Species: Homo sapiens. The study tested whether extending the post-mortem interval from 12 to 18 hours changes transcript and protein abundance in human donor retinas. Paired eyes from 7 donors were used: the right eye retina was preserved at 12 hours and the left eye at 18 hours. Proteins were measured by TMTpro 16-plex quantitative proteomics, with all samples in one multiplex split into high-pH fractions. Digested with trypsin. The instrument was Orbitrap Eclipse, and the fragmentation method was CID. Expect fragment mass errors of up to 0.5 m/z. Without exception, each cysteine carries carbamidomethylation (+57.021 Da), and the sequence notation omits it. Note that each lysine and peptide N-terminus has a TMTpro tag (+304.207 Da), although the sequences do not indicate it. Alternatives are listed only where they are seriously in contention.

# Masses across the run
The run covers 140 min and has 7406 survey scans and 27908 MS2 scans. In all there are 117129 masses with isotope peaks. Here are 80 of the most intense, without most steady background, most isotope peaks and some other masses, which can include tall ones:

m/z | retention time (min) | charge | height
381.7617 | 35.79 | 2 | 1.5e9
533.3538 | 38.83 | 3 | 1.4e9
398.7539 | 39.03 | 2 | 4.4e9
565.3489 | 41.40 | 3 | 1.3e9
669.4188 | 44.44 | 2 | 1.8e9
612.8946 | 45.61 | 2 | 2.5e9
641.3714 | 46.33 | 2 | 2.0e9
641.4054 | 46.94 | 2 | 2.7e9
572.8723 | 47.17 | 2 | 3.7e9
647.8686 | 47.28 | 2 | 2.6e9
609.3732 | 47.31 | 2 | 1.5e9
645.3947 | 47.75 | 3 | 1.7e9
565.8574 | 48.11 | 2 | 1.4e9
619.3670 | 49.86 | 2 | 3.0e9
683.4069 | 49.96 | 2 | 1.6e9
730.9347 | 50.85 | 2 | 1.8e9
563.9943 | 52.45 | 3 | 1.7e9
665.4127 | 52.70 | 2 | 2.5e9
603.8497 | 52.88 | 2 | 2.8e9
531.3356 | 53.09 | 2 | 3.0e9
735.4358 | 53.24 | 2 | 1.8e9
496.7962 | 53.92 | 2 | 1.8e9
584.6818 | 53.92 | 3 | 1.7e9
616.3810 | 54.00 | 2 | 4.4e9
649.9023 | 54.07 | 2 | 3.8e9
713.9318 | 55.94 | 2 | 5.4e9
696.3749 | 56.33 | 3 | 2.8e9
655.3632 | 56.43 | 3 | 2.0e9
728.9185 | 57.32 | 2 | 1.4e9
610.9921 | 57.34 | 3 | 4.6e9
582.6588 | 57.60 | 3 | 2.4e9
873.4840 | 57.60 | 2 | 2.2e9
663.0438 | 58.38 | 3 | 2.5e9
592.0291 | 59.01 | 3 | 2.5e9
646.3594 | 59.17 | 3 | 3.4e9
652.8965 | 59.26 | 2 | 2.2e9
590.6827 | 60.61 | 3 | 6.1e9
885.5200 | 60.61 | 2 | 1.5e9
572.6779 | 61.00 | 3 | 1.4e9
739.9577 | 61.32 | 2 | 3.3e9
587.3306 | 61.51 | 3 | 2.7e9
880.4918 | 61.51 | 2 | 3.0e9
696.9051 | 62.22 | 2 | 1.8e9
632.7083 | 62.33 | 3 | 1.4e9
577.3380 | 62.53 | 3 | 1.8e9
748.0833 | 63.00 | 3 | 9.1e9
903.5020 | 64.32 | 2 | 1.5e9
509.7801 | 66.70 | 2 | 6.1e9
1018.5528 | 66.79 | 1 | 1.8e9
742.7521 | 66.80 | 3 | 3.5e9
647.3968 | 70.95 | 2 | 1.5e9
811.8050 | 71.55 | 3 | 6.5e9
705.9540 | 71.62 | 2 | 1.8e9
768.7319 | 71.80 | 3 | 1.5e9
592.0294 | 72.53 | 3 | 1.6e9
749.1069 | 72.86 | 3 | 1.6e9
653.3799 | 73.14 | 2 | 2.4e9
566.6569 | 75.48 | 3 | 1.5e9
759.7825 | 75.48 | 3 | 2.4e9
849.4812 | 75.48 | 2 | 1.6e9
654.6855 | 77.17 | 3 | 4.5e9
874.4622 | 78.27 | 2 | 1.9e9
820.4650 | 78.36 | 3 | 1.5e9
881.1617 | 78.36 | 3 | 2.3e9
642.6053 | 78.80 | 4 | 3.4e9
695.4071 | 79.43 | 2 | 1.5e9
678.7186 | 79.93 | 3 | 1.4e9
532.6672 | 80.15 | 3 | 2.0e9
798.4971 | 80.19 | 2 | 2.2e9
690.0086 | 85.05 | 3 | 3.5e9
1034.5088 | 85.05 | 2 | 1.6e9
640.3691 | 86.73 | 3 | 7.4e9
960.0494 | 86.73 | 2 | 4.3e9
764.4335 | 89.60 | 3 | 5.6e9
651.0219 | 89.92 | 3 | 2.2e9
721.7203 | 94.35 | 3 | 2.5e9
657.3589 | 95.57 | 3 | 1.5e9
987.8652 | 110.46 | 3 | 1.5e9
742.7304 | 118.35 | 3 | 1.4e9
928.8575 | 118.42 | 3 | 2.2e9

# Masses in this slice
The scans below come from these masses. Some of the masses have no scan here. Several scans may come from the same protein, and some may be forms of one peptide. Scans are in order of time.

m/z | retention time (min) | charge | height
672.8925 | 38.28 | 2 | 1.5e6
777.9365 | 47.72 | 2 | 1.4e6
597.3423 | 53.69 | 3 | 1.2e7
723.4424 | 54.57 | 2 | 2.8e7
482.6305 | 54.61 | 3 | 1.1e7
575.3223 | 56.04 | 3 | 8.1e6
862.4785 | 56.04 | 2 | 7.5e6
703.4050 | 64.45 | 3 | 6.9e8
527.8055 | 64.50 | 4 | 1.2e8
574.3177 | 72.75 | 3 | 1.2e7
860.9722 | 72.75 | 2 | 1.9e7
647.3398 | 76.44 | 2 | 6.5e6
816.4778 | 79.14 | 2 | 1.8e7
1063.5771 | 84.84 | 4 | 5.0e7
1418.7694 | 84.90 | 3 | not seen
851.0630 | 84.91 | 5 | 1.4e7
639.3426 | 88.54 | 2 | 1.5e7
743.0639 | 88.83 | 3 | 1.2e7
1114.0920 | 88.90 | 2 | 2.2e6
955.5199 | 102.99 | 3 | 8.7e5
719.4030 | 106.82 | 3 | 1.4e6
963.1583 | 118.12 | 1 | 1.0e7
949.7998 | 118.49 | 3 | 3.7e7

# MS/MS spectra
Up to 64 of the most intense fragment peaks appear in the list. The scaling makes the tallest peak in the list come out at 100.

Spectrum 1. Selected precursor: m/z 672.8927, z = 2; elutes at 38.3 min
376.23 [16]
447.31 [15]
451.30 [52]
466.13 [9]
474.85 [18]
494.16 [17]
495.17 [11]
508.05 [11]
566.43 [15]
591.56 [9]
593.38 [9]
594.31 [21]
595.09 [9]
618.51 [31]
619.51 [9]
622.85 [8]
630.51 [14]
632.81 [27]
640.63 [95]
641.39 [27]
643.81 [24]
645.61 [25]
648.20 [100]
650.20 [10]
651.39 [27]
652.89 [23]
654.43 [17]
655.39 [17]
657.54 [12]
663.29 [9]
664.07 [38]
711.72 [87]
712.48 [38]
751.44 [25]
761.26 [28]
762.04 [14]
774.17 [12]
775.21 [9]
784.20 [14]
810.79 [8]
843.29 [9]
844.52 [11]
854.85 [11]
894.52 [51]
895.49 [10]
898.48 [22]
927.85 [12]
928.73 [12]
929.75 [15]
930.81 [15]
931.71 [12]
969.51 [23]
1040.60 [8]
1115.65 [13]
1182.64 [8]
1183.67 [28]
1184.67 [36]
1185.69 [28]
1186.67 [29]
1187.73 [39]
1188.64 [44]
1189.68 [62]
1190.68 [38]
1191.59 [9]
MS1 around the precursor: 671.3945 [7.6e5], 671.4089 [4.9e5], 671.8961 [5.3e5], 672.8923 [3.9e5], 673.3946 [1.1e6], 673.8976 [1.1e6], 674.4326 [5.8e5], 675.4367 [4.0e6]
Assigned peaks: b1 = 376.23; b2 = 447.31; y1 = 451.30; y2 or a3 = 566.43; b3 = 594.31; b4 = 651.39; precursor-H2O²⁺ = 664.07; y4 = 751.44; b6 = 894.52; b6 M+1 = 895.49; y5 = 898.48; y6 = 969.51
Matches:
1. AAFGQDK: firm, 99%

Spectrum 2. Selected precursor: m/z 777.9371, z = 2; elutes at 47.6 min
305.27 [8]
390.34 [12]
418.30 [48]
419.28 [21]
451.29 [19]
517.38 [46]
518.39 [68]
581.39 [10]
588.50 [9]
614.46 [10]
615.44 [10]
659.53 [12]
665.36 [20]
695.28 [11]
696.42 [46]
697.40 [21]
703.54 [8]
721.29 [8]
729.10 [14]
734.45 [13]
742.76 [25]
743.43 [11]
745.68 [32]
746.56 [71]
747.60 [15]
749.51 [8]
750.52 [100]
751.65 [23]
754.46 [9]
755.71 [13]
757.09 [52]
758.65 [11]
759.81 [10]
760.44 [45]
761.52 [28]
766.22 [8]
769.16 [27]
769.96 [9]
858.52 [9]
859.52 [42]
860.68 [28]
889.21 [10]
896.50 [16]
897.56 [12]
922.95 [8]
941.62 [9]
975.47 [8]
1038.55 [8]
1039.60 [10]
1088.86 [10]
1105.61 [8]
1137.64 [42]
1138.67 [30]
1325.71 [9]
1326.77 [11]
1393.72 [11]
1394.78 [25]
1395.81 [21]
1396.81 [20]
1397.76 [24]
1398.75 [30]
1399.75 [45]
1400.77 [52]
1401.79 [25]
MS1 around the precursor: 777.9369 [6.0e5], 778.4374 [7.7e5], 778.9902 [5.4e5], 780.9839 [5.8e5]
Assigned peaks: a1 = 390.34; b1 = 418.30; y1 = 451.29; b2 = 581.39; y2 = 614.46; b3 = 696.42; b3 M+1 = 697.40; y4-H2O = 754.46; precursor-H2O²⁺ = 769.16; y5 = 859.52; y5 M+1 = 860.68; b6 = 941.62; y7 = 1137.64; y7 M+1 = 1138.67
Matches:
1. IYDSGTYK: good, 95%

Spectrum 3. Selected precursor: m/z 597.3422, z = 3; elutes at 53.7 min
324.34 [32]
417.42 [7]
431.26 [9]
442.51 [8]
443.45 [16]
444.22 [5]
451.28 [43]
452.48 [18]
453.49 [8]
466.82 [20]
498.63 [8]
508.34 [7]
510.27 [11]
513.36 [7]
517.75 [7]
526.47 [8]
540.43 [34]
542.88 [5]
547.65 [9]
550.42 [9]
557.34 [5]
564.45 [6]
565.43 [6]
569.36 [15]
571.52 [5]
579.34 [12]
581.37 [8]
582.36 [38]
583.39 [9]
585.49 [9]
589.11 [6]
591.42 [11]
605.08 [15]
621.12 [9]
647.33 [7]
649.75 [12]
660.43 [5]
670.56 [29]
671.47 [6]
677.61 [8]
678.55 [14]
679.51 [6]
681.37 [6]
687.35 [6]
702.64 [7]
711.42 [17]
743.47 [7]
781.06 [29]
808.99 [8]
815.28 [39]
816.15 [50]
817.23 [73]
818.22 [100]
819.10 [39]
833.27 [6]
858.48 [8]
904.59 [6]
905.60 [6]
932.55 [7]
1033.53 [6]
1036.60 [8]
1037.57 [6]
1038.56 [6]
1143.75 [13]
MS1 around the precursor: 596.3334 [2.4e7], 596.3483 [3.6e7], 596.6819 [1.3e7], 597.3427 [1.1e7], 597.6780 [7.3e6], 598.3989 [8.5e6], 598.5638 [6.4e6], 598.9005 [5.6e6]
Assigned peaks: b3²⁺ = 324.34; b5²⁺ = 431.26; y1 = 451.28; y1 M+1 = 452.48; b6²⁺ = 466.82; b7²⁺ = 540.43; y2 = 582.36; y2 M+1 = 583.39; precursor-H2O³⁺ = 591.42; b8²⁺ = 605.08; b3 = 647.33; b9²⁺ = 670.56; y3 = 711.42; y4 = 858.48; b6 = 932.55; y7 = 1143.75
Matches:
1. RADTLAFEMK: firm, 99%

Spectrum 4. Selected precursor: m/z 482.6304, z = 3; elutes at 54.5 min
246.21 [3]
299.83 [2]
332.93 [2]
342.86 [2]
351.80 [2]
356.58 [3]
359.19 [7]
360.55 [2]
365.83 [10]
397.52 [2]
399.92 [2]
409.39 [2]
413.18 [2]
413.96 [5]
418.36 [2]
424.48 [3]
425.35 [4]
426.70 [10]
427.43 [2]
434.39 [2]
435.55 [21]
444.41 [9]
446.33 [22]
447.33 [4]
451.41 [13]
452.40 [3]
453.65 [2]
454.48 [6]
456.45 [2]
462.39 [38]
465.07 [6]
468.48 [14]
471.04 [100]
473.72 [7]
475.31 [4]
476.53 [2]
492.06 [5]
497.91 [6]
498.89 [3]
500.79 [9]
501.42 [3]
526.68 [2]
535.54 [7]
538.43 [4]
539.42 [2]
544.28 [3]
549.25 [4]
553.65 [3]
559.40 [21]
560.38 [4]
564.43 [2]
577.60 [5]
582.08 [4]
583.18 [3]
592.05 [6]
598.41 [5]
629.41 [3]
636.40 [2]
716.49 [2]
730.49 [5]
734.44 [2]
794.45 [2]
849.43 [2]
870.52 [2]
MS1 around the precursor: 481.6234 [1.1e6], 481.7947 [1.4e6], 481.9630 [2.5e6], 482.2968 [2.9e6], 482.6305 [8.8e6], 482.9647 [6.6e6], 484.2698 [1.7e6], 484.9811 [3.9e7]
Assigned peaks: y2 = 246.21; b5²⁺ = 365.83; y7²⁺ = 409.39; b1 = 418.36; b6-H2O²⁺ = 435.55; b6²⁺ = 444.41; y4 = 446.33; b2 = 475.31; b7²⁺ = 500.79; y5 = 559.40; y5 M+1 = 560.38; b4 = 629.41; b10²⁺ = 636.40; y6 = 716.49; b5 = 730.49
Matches:
1. LGPGTR(cit)LSLAR: good, 90%

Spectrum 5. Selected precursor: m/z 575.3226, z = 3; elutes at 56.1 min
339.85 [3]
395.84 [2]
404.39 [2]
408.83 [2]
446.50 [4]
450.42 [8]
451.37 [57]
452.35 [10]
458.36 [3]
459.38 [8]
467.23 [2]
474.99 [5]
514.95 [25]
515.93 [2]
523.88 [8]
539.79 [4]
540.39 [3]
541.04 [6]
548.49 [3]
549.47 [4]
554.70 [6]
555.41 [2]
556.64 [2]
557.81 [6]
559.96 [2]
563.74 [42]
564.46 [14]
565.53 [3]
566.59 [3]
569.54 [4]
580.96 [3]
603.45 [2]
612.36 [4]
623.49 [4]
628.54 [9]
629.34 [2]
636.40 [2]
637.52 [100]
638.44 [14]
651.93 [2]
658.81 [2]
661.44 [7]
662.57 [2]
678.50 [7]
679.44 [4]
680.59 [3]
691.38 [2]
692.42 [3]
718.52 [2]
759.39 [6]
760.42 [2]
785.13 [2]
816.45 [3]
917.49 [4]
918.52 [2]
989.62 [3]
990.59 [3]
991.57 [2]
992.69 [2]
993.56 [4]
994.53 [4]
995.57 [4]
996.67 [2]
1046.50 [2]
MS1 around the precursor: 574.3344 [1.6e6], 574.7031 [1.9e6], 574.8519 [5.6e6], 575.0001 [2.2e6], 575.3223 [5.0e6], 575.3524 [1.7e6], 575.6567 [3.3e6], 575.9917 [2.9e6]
Assigned peaks: y1 = 451.37; y1 M+1 = 452.35; b6²⁺ = 459.38; b7-H2O²⁺ = 514.95; y2 = 564.46; y2 M+1 = 565.53; b3 = 612.36; b9-H2O²⁺ = 628.54; b9²⁺ = 637.52; y3-NH3 = 661.44; y3-NH3 M+1 = 662.57; y3 = 678.50; y3 M+1 = 679.44; b4 = 759.39; b4 M+1 = 760.42; b5 = 816.45; b6 = 917.49; b6 M+1 = 918.52; b7 = 1046.50
Matches:
1. GSYFGTENLK: firm, 99%

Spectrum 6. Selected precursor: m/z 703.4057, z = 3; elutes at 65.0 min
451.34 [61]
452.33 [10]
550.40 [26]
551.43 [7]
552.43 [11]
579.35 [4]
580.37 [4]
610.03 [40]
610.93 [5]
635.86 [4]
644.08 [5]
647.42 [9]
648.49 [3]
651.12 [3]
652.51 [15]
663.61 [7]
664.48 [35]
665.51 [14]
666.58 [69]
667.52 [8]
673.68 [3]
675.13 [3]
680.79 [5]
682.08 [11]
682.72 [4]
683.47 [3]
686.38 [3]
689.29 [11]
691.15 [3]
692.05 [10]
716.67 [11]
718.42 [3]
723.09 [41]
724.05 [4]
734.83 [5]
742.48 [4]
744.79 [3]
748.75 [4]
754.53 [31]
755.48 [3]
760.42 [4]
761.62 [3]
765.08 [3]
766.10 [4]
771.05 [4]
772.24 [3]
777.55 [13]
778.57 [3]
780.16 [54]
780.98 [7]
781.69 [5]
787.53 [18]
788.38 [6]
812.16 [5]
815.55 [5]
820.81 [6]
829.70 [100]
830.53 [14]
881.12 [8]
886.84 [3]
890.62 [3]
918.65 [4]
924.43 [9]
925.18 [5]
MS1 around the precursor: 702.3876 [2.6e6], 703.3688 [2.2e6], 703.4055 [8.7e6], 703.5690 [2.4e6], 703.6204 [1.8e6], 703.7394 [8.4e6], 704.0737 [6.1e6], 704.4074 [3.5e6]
Assigned peaks: y1 = 451.34; y1 M+1 = 452.33; y2 = 550.40; y2 M+1 = 551.43; b6²⁺ = 552.43; b7²⁺ = 610.03; y3-NH3 = 647.42; y3-NH3 M+1 = 648.49; y3 = 664.48; y3 M+1 = 665.51; b8²⁺ = 666.58; b3 = 683.47; b9²⁺ = 723.09; y4 or y10²⁺ = 777.55; b10²⁺ = 780.16; b11²⁺ = 829.70; y5 = 890.62
Matches:
1. HLQEYQDLLNVK: firm, 99%

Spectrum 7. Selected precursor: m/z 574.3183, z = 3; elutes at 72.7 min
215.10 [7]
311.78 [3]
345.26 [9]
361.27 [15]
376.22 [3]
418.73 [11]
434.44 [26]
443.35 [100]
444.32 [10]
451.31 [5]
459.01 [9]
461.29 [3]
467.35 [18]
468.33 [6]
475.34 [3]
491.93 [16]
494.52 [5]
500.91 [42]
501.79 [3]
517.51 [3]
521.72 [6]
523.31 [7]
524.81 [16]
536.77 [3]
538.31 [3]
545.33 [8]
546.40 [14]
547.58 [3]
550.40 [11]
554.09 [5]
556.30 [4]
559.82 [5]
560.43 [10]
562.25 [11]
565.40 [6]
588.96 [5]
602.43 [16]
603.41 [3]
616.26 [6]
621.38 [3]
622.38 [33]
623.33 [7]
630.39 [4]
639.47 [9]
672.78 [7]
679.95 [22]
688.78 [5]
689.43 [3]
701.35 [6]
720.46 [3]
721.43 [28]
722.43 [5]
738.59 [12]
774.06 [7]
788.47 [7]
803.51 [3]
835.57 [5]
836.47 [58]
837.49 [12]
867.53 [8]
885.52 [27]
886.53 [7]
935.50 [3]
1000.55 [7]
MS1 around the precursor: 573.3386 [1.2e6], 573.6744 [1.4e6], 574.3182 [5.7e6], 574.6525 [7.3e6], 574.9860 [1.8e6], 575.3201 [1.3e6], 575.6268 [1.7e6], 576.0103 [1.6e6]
Assigned peaks: y3 = 345.26; b4²⁺ = 361.27; b5²⁺ = 418.73; y8-H2O²⁺ = 434.44; y8²⁺ = 443.35; y4 = 444.32; b6²⁺ = 467.35; y9-H2O²⁺ = 491.93; y9²⁺ = 500.91; b2 = 523.31; y5 = 545.33; y10²⁺ = 550.40; b7²⁺ = 560.43; b8²⁺ = 588.96; y6 = 602.43; y6 M+1 = 603.41; b3 = 622.38; b3 M+1 = 623.33; b9-H2O²⁺ = 630.39; b9²⁺ = 639.47; b10-H2O²⁺ = 679.95; b4 = 721.43; b4 M+1 = 722.43; b11²⁺ = 738.59; b12²⁺ = 774.06; y7 = 788.47; b5 = 836.47; b5 M+1 = 837.49; y8-H2O = 867.53; y8 = 885.52; y8 M+1 = 886.53; y9 = 1000.55
Matches:
1. SMVVDPWGTVVAR: firm, 99%

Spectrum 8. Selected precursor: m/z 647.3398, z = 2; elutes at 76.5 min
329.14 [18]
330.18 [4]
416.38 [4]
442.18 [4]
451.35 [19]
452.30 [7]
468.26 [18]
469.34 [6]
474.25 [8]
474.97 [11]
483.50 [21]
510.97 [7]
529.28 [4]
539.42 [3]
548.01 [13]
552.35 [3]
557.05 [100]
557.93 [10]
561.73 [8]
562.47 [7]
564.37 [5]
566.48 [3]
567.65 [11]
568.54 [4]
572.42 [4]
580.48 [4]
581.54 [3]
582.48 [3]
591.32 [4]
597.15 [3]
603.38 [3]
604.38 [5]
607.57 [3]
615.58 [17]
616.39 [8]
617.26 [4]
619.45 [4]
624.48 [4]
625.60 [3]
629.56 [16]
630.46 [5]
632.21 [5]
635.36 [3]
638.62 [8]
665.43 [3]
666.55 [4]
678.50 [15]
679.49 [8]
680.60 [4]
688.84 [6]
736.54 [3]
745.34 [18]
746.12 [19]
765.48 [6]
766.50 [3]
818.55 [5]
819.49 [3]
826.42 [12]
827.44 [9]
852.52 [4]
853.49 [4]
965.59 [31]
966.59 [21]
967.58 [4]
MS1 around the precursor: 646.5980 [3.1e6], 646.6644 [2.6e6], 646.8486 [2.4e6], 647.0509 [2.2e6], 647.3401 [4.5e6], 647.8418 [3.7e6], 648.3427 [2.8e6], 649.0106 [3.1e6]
Assigned peaks: y2 = 329.14; y3 = 442.18; b1 = 468.26; b1 M+1 = 469.34; y4 = 529.28; b3 = 678.50; b3 M+1 = 679.49; b4 = 765.48; b4 M+1 = 766.50; y7 = 826.42; b5 = 852.52; b6 = 965.59; b6 M+1 = 966.59
Matches:
1. YPLSSLM(ox)Y: firm, 99%

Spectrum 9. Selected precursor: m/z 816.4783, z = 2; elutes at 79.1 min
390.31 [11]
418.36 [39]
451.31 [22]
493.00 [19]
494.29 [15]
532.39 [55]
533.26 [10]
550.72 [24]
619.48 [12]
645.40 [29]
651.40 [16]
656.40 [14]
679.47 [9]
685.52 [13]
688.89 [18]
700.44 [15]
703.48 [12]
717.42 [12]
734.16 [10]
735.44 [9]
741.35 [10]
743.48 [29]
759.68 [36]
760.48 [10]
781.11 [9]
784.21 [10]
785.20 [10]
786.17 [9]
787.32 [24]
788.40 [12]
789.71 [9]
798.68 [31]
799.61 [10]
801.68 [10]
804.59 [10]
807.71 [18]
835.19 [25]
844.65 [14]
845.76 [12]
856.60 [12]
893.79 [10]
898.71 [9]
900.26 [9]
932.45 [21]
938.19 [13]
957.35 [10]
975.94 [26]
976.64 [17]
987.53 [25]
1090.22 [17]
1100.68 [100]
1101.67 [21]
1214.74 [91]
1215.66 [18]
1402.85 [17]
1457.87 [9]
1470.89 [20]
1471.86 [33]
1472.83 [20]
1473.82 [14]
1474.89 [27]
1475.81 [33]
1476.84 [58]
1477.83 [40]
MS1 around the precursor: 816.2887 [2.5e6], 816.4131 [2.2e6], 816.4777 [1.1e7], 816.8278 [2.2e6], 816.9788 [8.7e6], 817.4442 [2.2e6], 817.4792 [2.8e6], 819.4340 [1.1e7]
Assigned peaks: a1 = 390.31; b1 = 418.36; y4 or b2 = 532.39; y5 = 645.40; b4 = 700.44; precursor-H2O²⁺ = 807.71; y8 = 932.45; b7 = 987.53; y10 = 1100.68; y10 M+1 = 1101.67; y11 = 1214.74; y11 M+1 = 1215.66; b11 = 1457.87
Matches:
1. LNPASAEIMLLR: firm, 99%

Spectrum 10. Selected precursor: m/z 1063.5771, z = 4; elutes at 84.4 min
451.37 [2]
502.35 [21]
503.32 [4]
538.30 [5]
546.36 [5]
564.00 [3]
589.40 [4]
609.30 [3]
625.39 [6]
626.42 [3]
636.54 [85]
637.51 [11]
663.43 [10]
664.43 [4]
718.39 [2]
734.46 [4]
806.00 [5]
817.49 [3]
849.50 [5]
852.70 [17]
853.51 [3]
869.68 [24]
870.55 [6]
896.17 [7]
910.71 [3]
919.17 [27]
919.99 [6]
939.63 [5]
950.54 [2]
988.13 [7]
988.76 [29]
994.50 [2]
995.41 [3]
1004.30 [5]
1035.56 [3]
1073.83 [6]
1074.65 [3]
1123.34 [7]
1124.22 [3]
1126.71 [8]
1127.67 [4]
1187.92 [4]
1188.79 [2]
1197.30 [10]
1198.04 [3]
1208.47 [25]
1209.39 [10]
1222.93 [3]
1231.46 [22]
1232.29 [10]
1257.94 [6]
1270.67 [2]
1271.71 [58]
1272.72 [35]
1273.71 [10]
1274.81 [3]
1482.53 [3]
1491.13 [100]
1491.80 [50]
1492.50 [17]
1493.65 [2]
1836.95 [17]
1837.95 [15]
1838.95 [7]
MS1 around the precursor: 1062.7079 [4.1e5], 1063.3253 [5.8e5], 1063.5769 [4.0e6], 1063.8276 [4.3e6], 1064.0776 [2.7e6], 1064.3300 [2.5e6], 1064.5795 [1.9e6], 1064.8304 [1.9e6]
Assigned peaks: y1 = 451.37; b2 = 546.36; b3-H2O = 625.39; y9²⁺ = 636.54; y3 = 663.43; y3 M+1 = 664.43; y4 = 734.46; y17³⁺ = 806.00; y5 = 849.50; y10²⁺ = 852.70; b13²⁺ = 869.68; y11²⁺ = 896.17; b14²⁺ = 919.17; y12²⁺ = 939.63; y13²⁺ = 1004.30; b17²⁺ = 1073.83; b18²⁺ = 1123.34; b19²⁺ = 1187.92; y17²⁺ = 1208.47; b20²⁺ = 1231.46; y18²⁺ = 1257.94; y9 = 1271.71; y9 M+1 = 1272.72; b22²⁺ = 1491.13; b14 = 1836.95; b14 M+1 = 1837.95
Matches:
1. LQPFNSSEDSTNLVPLVVESSKPPEVDAPDK: good, 90%

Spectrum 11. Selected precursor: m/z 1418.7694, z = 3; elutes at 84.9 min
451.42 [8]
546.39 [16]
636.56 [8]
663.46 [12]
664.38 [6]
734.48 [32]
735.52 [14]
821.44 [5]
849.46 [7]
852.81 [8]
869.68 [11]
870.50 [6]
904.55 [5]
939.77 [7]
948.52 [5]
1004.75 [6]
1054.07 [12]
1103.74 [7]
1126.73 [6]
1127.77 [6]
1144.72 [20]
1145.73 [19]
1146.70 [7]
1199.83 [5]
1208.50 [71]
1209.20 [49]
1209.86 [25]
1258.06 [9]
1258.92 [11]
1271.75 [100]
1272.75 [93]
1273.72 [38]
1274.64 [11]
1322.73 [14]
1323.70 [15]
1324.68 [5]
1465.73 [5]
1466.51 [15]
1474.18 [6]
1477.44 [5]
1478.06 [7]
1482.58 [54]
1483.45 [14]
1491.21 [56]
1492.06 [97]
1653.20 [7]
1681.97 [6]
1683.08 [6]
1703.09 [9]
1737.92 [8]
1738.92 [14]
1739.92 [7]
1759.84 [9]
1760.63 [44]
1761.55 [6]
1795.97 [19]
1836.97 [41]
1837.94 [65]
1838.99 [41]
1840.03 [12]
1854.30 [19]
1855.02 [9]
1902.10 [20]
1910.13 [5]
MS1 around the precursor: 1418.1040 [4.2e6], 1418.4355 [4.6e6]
Assigned peaks: y1 = 451.42; b2 = 546.39; y9²⁺ = 636.56; y3 = 663.46; y3 M+1 = 664.38; y4 = 734.48; y4 M+1 = 735.52; y5 = 849.46; y10²⁺ = 852.81; b5 = 904.55; y12²⁺ = 939.77; y6 = 948.52; y14²⁺ = 1054.07; y17²⁺ = 1208.50; y18²⁺ = 1258.06; y9 = 1271.75; y9 M+1 = 1272.75; b9 = 1322.73; y22²⁺ = 1465.73; b22-H2O²⁺ = 1482.58; b22²⁺ = 1491.21; b25²⁺ = 1653.20; b13 = 1738.92; b13 M+1 = 1739.92; b27²⁺ = 1759.84; b14 = 1837.94; b14 M+1 = 1838.99; y29²⁺ = 1854.30
Matches:
1. LQPFNSSEDSTN(deam)LVPLVVESSKPPEVDAPDK at M+2: tentative, 50%
2. LQPFNSSEDSTNLVPLVVESSKPPEVDAPDK at M+3: tentative, 40%

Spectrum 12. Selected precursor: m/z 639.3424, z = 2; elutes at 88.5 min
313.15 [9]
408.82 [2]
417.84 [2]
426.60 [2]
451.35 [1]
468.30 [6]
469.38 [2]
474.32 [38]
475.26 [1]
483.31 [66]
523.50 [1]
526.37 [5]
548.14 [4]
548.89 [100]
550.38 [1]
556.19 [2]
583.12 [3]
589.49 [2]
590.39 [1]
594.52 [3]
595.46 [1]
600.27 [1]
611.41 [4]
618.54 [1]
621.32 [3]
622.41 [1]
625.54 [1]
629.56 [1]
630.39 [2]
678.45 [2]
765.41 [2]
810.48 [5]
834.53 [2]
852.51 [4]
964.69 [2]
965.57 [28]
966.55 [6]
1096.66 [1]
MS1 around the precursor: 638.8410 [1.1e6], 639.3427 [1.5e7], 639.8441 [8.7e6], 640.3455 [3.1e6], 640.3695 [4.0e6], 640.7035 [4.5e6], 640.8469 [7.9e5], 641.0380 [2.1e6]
Relative to scan 8, the neutral mass is about 15.99 Da lighter. Shared peaks include that scan's b1, b3, b5 and b6. Shifted by that mass: that scan's y2 to 313.15, y7 to 810.48.
Assigned peaks: y2 = 313.15; b1 = 468.30; b1 M+1 = 469.38; precursor-H2O²⁺ = 630.39; b3 = 678.45; y7 = 810.48; b5-H2O = 834.53; b5 = 852.51; b6 = 965.57; b6 M+1 = 966.55; b7 = 1096.66
Matches:
1. YPLSSLMY: firm, 99%

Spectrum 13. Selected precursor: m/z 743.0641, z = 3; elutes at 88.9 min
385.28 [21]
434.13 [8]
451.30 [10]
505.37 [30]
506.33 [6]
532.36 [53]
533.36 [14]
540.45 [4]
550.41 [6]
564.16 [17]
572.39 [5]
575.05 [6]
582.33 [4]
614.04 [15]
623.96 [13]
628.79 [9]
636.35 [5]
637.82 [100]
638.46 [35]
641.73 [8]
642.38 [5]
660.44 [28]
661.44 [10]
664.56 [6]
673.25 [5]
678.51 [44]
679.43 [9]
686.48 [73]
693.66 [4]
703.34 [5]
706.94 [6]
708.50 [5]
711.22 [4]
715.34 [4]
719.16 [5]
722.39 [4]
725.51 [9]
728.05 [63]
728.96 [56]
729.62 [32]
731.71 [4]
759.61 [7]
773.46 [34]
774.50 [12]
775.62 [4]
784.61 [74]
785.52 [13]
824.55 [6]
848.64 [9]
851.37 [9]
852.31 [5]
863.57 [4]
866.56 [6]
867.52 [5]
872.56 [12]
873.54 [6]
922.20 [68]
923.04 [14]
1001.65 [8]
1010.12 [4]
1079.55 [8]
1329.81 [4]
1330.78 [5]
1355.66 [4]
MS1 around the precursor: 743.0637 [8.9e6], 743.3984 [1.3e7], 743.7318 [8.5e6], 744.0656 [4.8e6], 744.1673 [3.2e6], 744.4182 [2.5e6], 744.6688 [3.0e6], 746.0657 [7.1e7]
Assigned peaks: y3 = 385.28; b2 = 505.37; b2 M+1 = 506.33; y4 = 532.36; y4 M+1 = 533.36; y9²⁺ = 575.05; b8²⁺ = 614.04; y5-H2O = 642.38; y5 = 660.44; y5 M+1 = 661.44; b9²⁺ = 678.51; b4 = 703.34; b10²⁺ = 728.05; y6 = 773.46; y6 M+1 = 774.50; b11²⁺ = 784.61; b12²⁺ = 848.64; b5 = 863.57; y7 = 872.56; y7 M+1 = 873.54; b13²⁺ = 922.20; y8 = 1001.65; b7 = 1079.55; b9 = 1355.66
Matches:
1. SIPTCTDFEVIQFPLR: firm, 99%

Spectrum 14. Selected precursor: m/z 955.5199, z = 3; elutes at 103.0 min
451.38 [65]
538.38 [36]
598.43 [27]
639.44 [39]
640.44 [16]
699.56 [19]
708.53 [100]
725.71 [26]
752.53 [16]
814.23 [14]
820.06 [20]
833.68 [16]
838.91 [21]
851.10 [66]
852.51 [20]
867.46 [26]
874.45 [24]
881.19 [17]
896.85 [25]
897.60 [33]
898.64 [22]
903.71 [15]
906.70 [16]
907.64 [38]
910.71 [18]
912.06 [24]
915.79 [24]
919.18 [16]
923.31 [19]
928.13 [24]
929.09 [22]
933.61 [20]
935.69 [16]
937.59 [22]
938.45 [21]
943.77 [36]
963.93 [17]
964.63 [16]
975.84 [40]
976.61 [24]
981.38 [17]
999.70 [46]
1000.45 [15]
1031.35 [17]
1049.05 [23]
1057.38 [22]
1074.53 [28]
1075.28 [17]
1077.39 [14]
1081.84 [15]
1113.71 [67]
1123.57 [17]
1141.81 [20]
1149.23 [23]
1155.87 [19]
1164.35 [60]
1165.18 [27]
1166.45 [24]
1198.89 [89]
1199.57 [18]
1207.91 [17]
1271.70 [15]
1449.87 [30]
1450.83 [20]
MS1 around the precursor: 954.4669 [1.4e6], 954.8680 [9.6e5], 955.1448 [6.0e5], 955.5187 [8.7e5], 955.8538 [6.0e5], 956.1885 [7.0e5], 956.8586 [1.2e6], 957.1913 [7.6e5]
Assigned peaks: y1 = 451.38; y2 = 538.38; y3 = 639.44; y3 M+1 = 640.44; y4 = 752.53; b14²⁺ = 851.10; y5 = 867.46; b5 = 897.60; b5 M+1 = 898.64; b15²⁺ = 907.64; b6-NH3 = 937.59; b16²⁺ = 963.93; b17²⁺ = 999.70; b18²⁺ = 1057.38; b19²⁺ = 1113.71; b20²⁺ = 1164.35; y21²⁺ = 1199.57; b21²⁺ = 1207.91
Matches:
1. YIQSTGSSDDSALALLADITSK: good, 90%

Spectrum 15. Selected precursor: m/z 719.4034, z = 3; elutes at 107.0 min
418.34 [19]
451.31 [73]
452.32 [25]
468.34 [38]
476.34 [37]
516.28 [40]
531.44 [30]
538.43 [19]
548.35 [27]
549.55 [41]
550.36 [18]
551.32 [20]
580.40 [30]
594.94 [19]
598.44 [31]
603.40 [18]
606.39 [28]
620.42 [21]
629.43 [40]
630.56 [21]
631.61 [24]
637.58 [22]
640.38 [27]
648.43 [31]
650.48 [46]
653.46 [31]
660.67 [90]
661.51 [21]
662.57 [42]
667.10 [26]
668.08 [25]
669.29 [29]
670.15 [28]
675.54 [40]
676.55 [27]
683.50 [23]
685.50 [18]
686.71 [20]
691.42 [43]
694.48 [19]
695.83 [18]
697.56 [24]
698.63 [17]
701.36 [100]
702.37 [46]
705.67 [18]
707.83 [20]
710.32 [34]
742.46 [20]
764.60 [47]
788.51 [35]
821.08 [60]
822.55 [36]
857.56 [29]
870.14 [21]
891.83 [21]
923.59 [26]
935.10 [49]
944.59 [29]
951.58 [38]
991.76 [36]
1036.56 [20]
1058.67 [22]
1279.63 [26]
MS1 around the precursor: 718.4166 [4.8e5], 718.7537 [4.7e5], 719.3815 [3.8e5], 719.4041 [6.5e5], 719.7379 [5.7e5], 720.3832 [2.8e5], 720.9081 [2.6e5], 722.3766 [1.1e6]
Assigned peaks: b1 = 418.34; y4 = 516.28; b2 = 531.44; y10²⁺ = 603.40; y5 = 629.43; y5 M+1 = 630.56; b8²⁺ = 650.48; b3 = 694.48; b9²⁺ = 707.83; y6 = 742.46; b10²⁺ = 764.60; b11²⁺ = 821.08; b4 = 822.55; y7 = 857.56; y14²⁺ = 870.14; a5 = 923.59; b13²⁺ = 935.10; y8 = 944.59; b5 = 951.58; b14²⁺ = 991.76; y9 = 1058.67
Matches:
1. IIYQEFNSDIIDILR: firm, 99%

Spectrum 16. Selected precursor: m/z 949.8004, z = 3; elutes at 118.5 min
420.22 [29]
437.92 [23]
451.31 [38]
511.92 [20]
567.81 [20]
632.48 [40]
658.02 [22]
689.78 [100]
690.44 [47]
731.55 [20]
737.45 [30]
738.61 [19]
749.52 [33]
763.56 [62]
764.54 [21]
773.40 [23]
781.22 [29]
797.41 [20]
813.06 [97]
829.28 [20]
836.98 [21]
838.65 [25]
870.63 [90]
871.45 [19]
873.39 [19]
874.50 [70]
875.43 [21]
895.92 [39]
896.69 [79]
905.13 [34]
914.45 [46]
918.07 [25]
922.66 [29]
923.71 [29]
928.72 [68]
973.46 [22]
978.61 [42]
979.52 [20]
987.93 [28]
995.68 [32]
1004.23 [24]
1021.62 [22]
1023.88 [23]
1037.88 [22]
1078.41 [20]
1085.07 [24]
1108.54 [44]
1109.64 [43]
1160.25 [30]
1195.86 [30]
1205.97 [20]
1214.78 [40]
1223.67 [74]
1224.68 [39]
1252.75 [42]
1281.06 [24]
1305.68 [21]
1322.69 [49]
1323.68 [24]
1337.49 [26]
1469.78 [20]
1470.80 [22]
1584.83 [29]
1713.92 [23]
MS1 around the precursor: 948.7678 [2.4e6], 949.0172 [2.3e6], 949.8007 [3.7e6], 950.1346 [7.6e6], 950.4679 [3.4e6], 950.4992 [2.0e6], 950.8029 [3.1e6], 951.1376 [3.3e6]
Assigned peaks: b1 = 420.22; b5²⁺ or y8²⁺ = 437.92; b7²⁺ = 567.81; b8²⁺ = 632.48; b9²⁺ = 689.78; b4 = 737.45; b4 M+1 = 738.61; b10²⁺ = 763.56; y7 = 773.40; b11²⁺ = 813.06; b12²⁺ = 870.63; y8 or b5 = 874.50; b13-H2O²⁺ or y16-H2O²⁺ = 905.13; b14-H2O²⁺ or y17-H2O²⁺ = 978.61; y17²⁺ or b14²⁺ = 987.93; y9 or b6 = 1021.62; b15²⁺ = 1037.88; y10 = 1108.54; b17²⁺ = 1160.25; b18²⁺ = 1195.86; y21²⁺ = 1214.78; y11 = 1223.67; y11 M+1 = 1224.68; b20²⁺ = 1281.06; y12-NH3 = 1305.68; y12 = 1322.69; y12 M+1 = 1323.68; b21²⁺ = 1337.49; y13 = 1469.78; y13 M+1 = 1470.80; y14 = 1584.83; y15 = 1713.92
Matches:
1. DFGLHM(ox)LEDFVDSFTEDALGLR: firm, 98%

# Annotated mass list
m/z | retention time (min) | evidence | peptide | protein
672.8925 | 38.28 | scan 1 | AAFGQDK | PSMD2
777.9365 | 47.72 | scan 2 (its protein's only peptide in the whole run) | IYDSGTYK | PECAM1 (rests on one peptide)
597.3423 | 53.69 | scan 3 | RADTLAFEMK | HOOK1
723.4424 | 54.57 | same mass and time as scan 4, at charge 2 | LGPGTR(cit)LSLAR | GFAP
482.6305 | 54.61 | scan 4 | LGPGTR(cit)LSLAR | GFAP
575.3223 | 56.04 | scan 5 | GSYFGTENLK | NXF1
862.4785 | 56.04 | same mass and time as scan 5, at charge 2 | GSYFGTENLK | NXF1
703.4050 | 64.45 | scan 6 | HLQEYQDLLNVK | GFAP
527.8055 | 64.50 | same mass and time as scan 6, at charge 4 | HLQEYQDLLNVK | GFAP
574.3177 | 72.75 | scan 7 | SMVVDPWGTVVAR | NIT1
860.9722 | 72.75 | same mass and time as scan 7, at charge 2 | SMVVDPWGTVVAR | NIT1
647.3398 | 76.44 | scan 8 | YPLSSLM(ox)Y | FAM169A
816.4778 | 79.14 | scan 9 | LNPASAEIMLLR | HOOK1
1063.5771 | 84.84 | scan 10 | LQPFNSSEDSTNLVPLVVESSKPPEVDAPDK | FAM169A
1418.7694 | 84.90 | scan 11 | LQPFNSSEDSTN(deam)LVPLVVESSKPPEVDAPDK at M+2 (uncertain) | FAM169A
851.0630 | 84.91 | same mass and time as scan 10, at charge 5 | LQPFNSSEDSTNLVPLVVESSKPPEVDAPDK | FAM169A
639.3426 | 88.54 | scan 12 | YPLSSLMY | FAM169A
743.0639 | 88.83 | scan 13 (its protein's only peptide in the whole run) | SIPTCTDFEVIQFPLR | SPARCL1 (rests on one peptide)
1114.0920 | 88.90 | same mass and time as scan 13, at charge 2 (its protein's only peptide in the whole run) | SIPTCTDFEVIQFPLR | SPARCL1 (rests on one peptide)
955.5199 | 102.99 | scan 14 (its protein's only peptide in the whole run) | YIQSTGSSDDSALALLADITSK | ZNF131 (rests on one peptide)
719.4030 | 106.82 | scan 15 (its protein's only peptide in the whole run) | IIYQEFNSDIIDILR | LYST (rests on one peptide)
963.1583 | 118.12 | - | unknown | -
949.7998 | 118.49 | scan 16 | DFGLHM(ox)LEDFVDSFTEDALGLR | FAM169A

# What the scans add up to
- Scans 3 and 9: 2 peptides of Protein Hook homolog 1 (HOOK1, Q9UJC3). These scans cover residues 391-400 and 624-635 of its 728 residues.
- Scans 4 and 6: 2 peptides of Glial fibrillary acidic protein (GFAP, P14136). These scans cover residues 31-41 and 345-356 of its 432 residues.
- Scans 8, 10, 11, 12 and 16: 3 peptides of Soluble lamin-associated protein of 75 kDa (FAM169A, Q9Y6X4). These scans cover residues 193-222 and 458-488 of its 670 residues.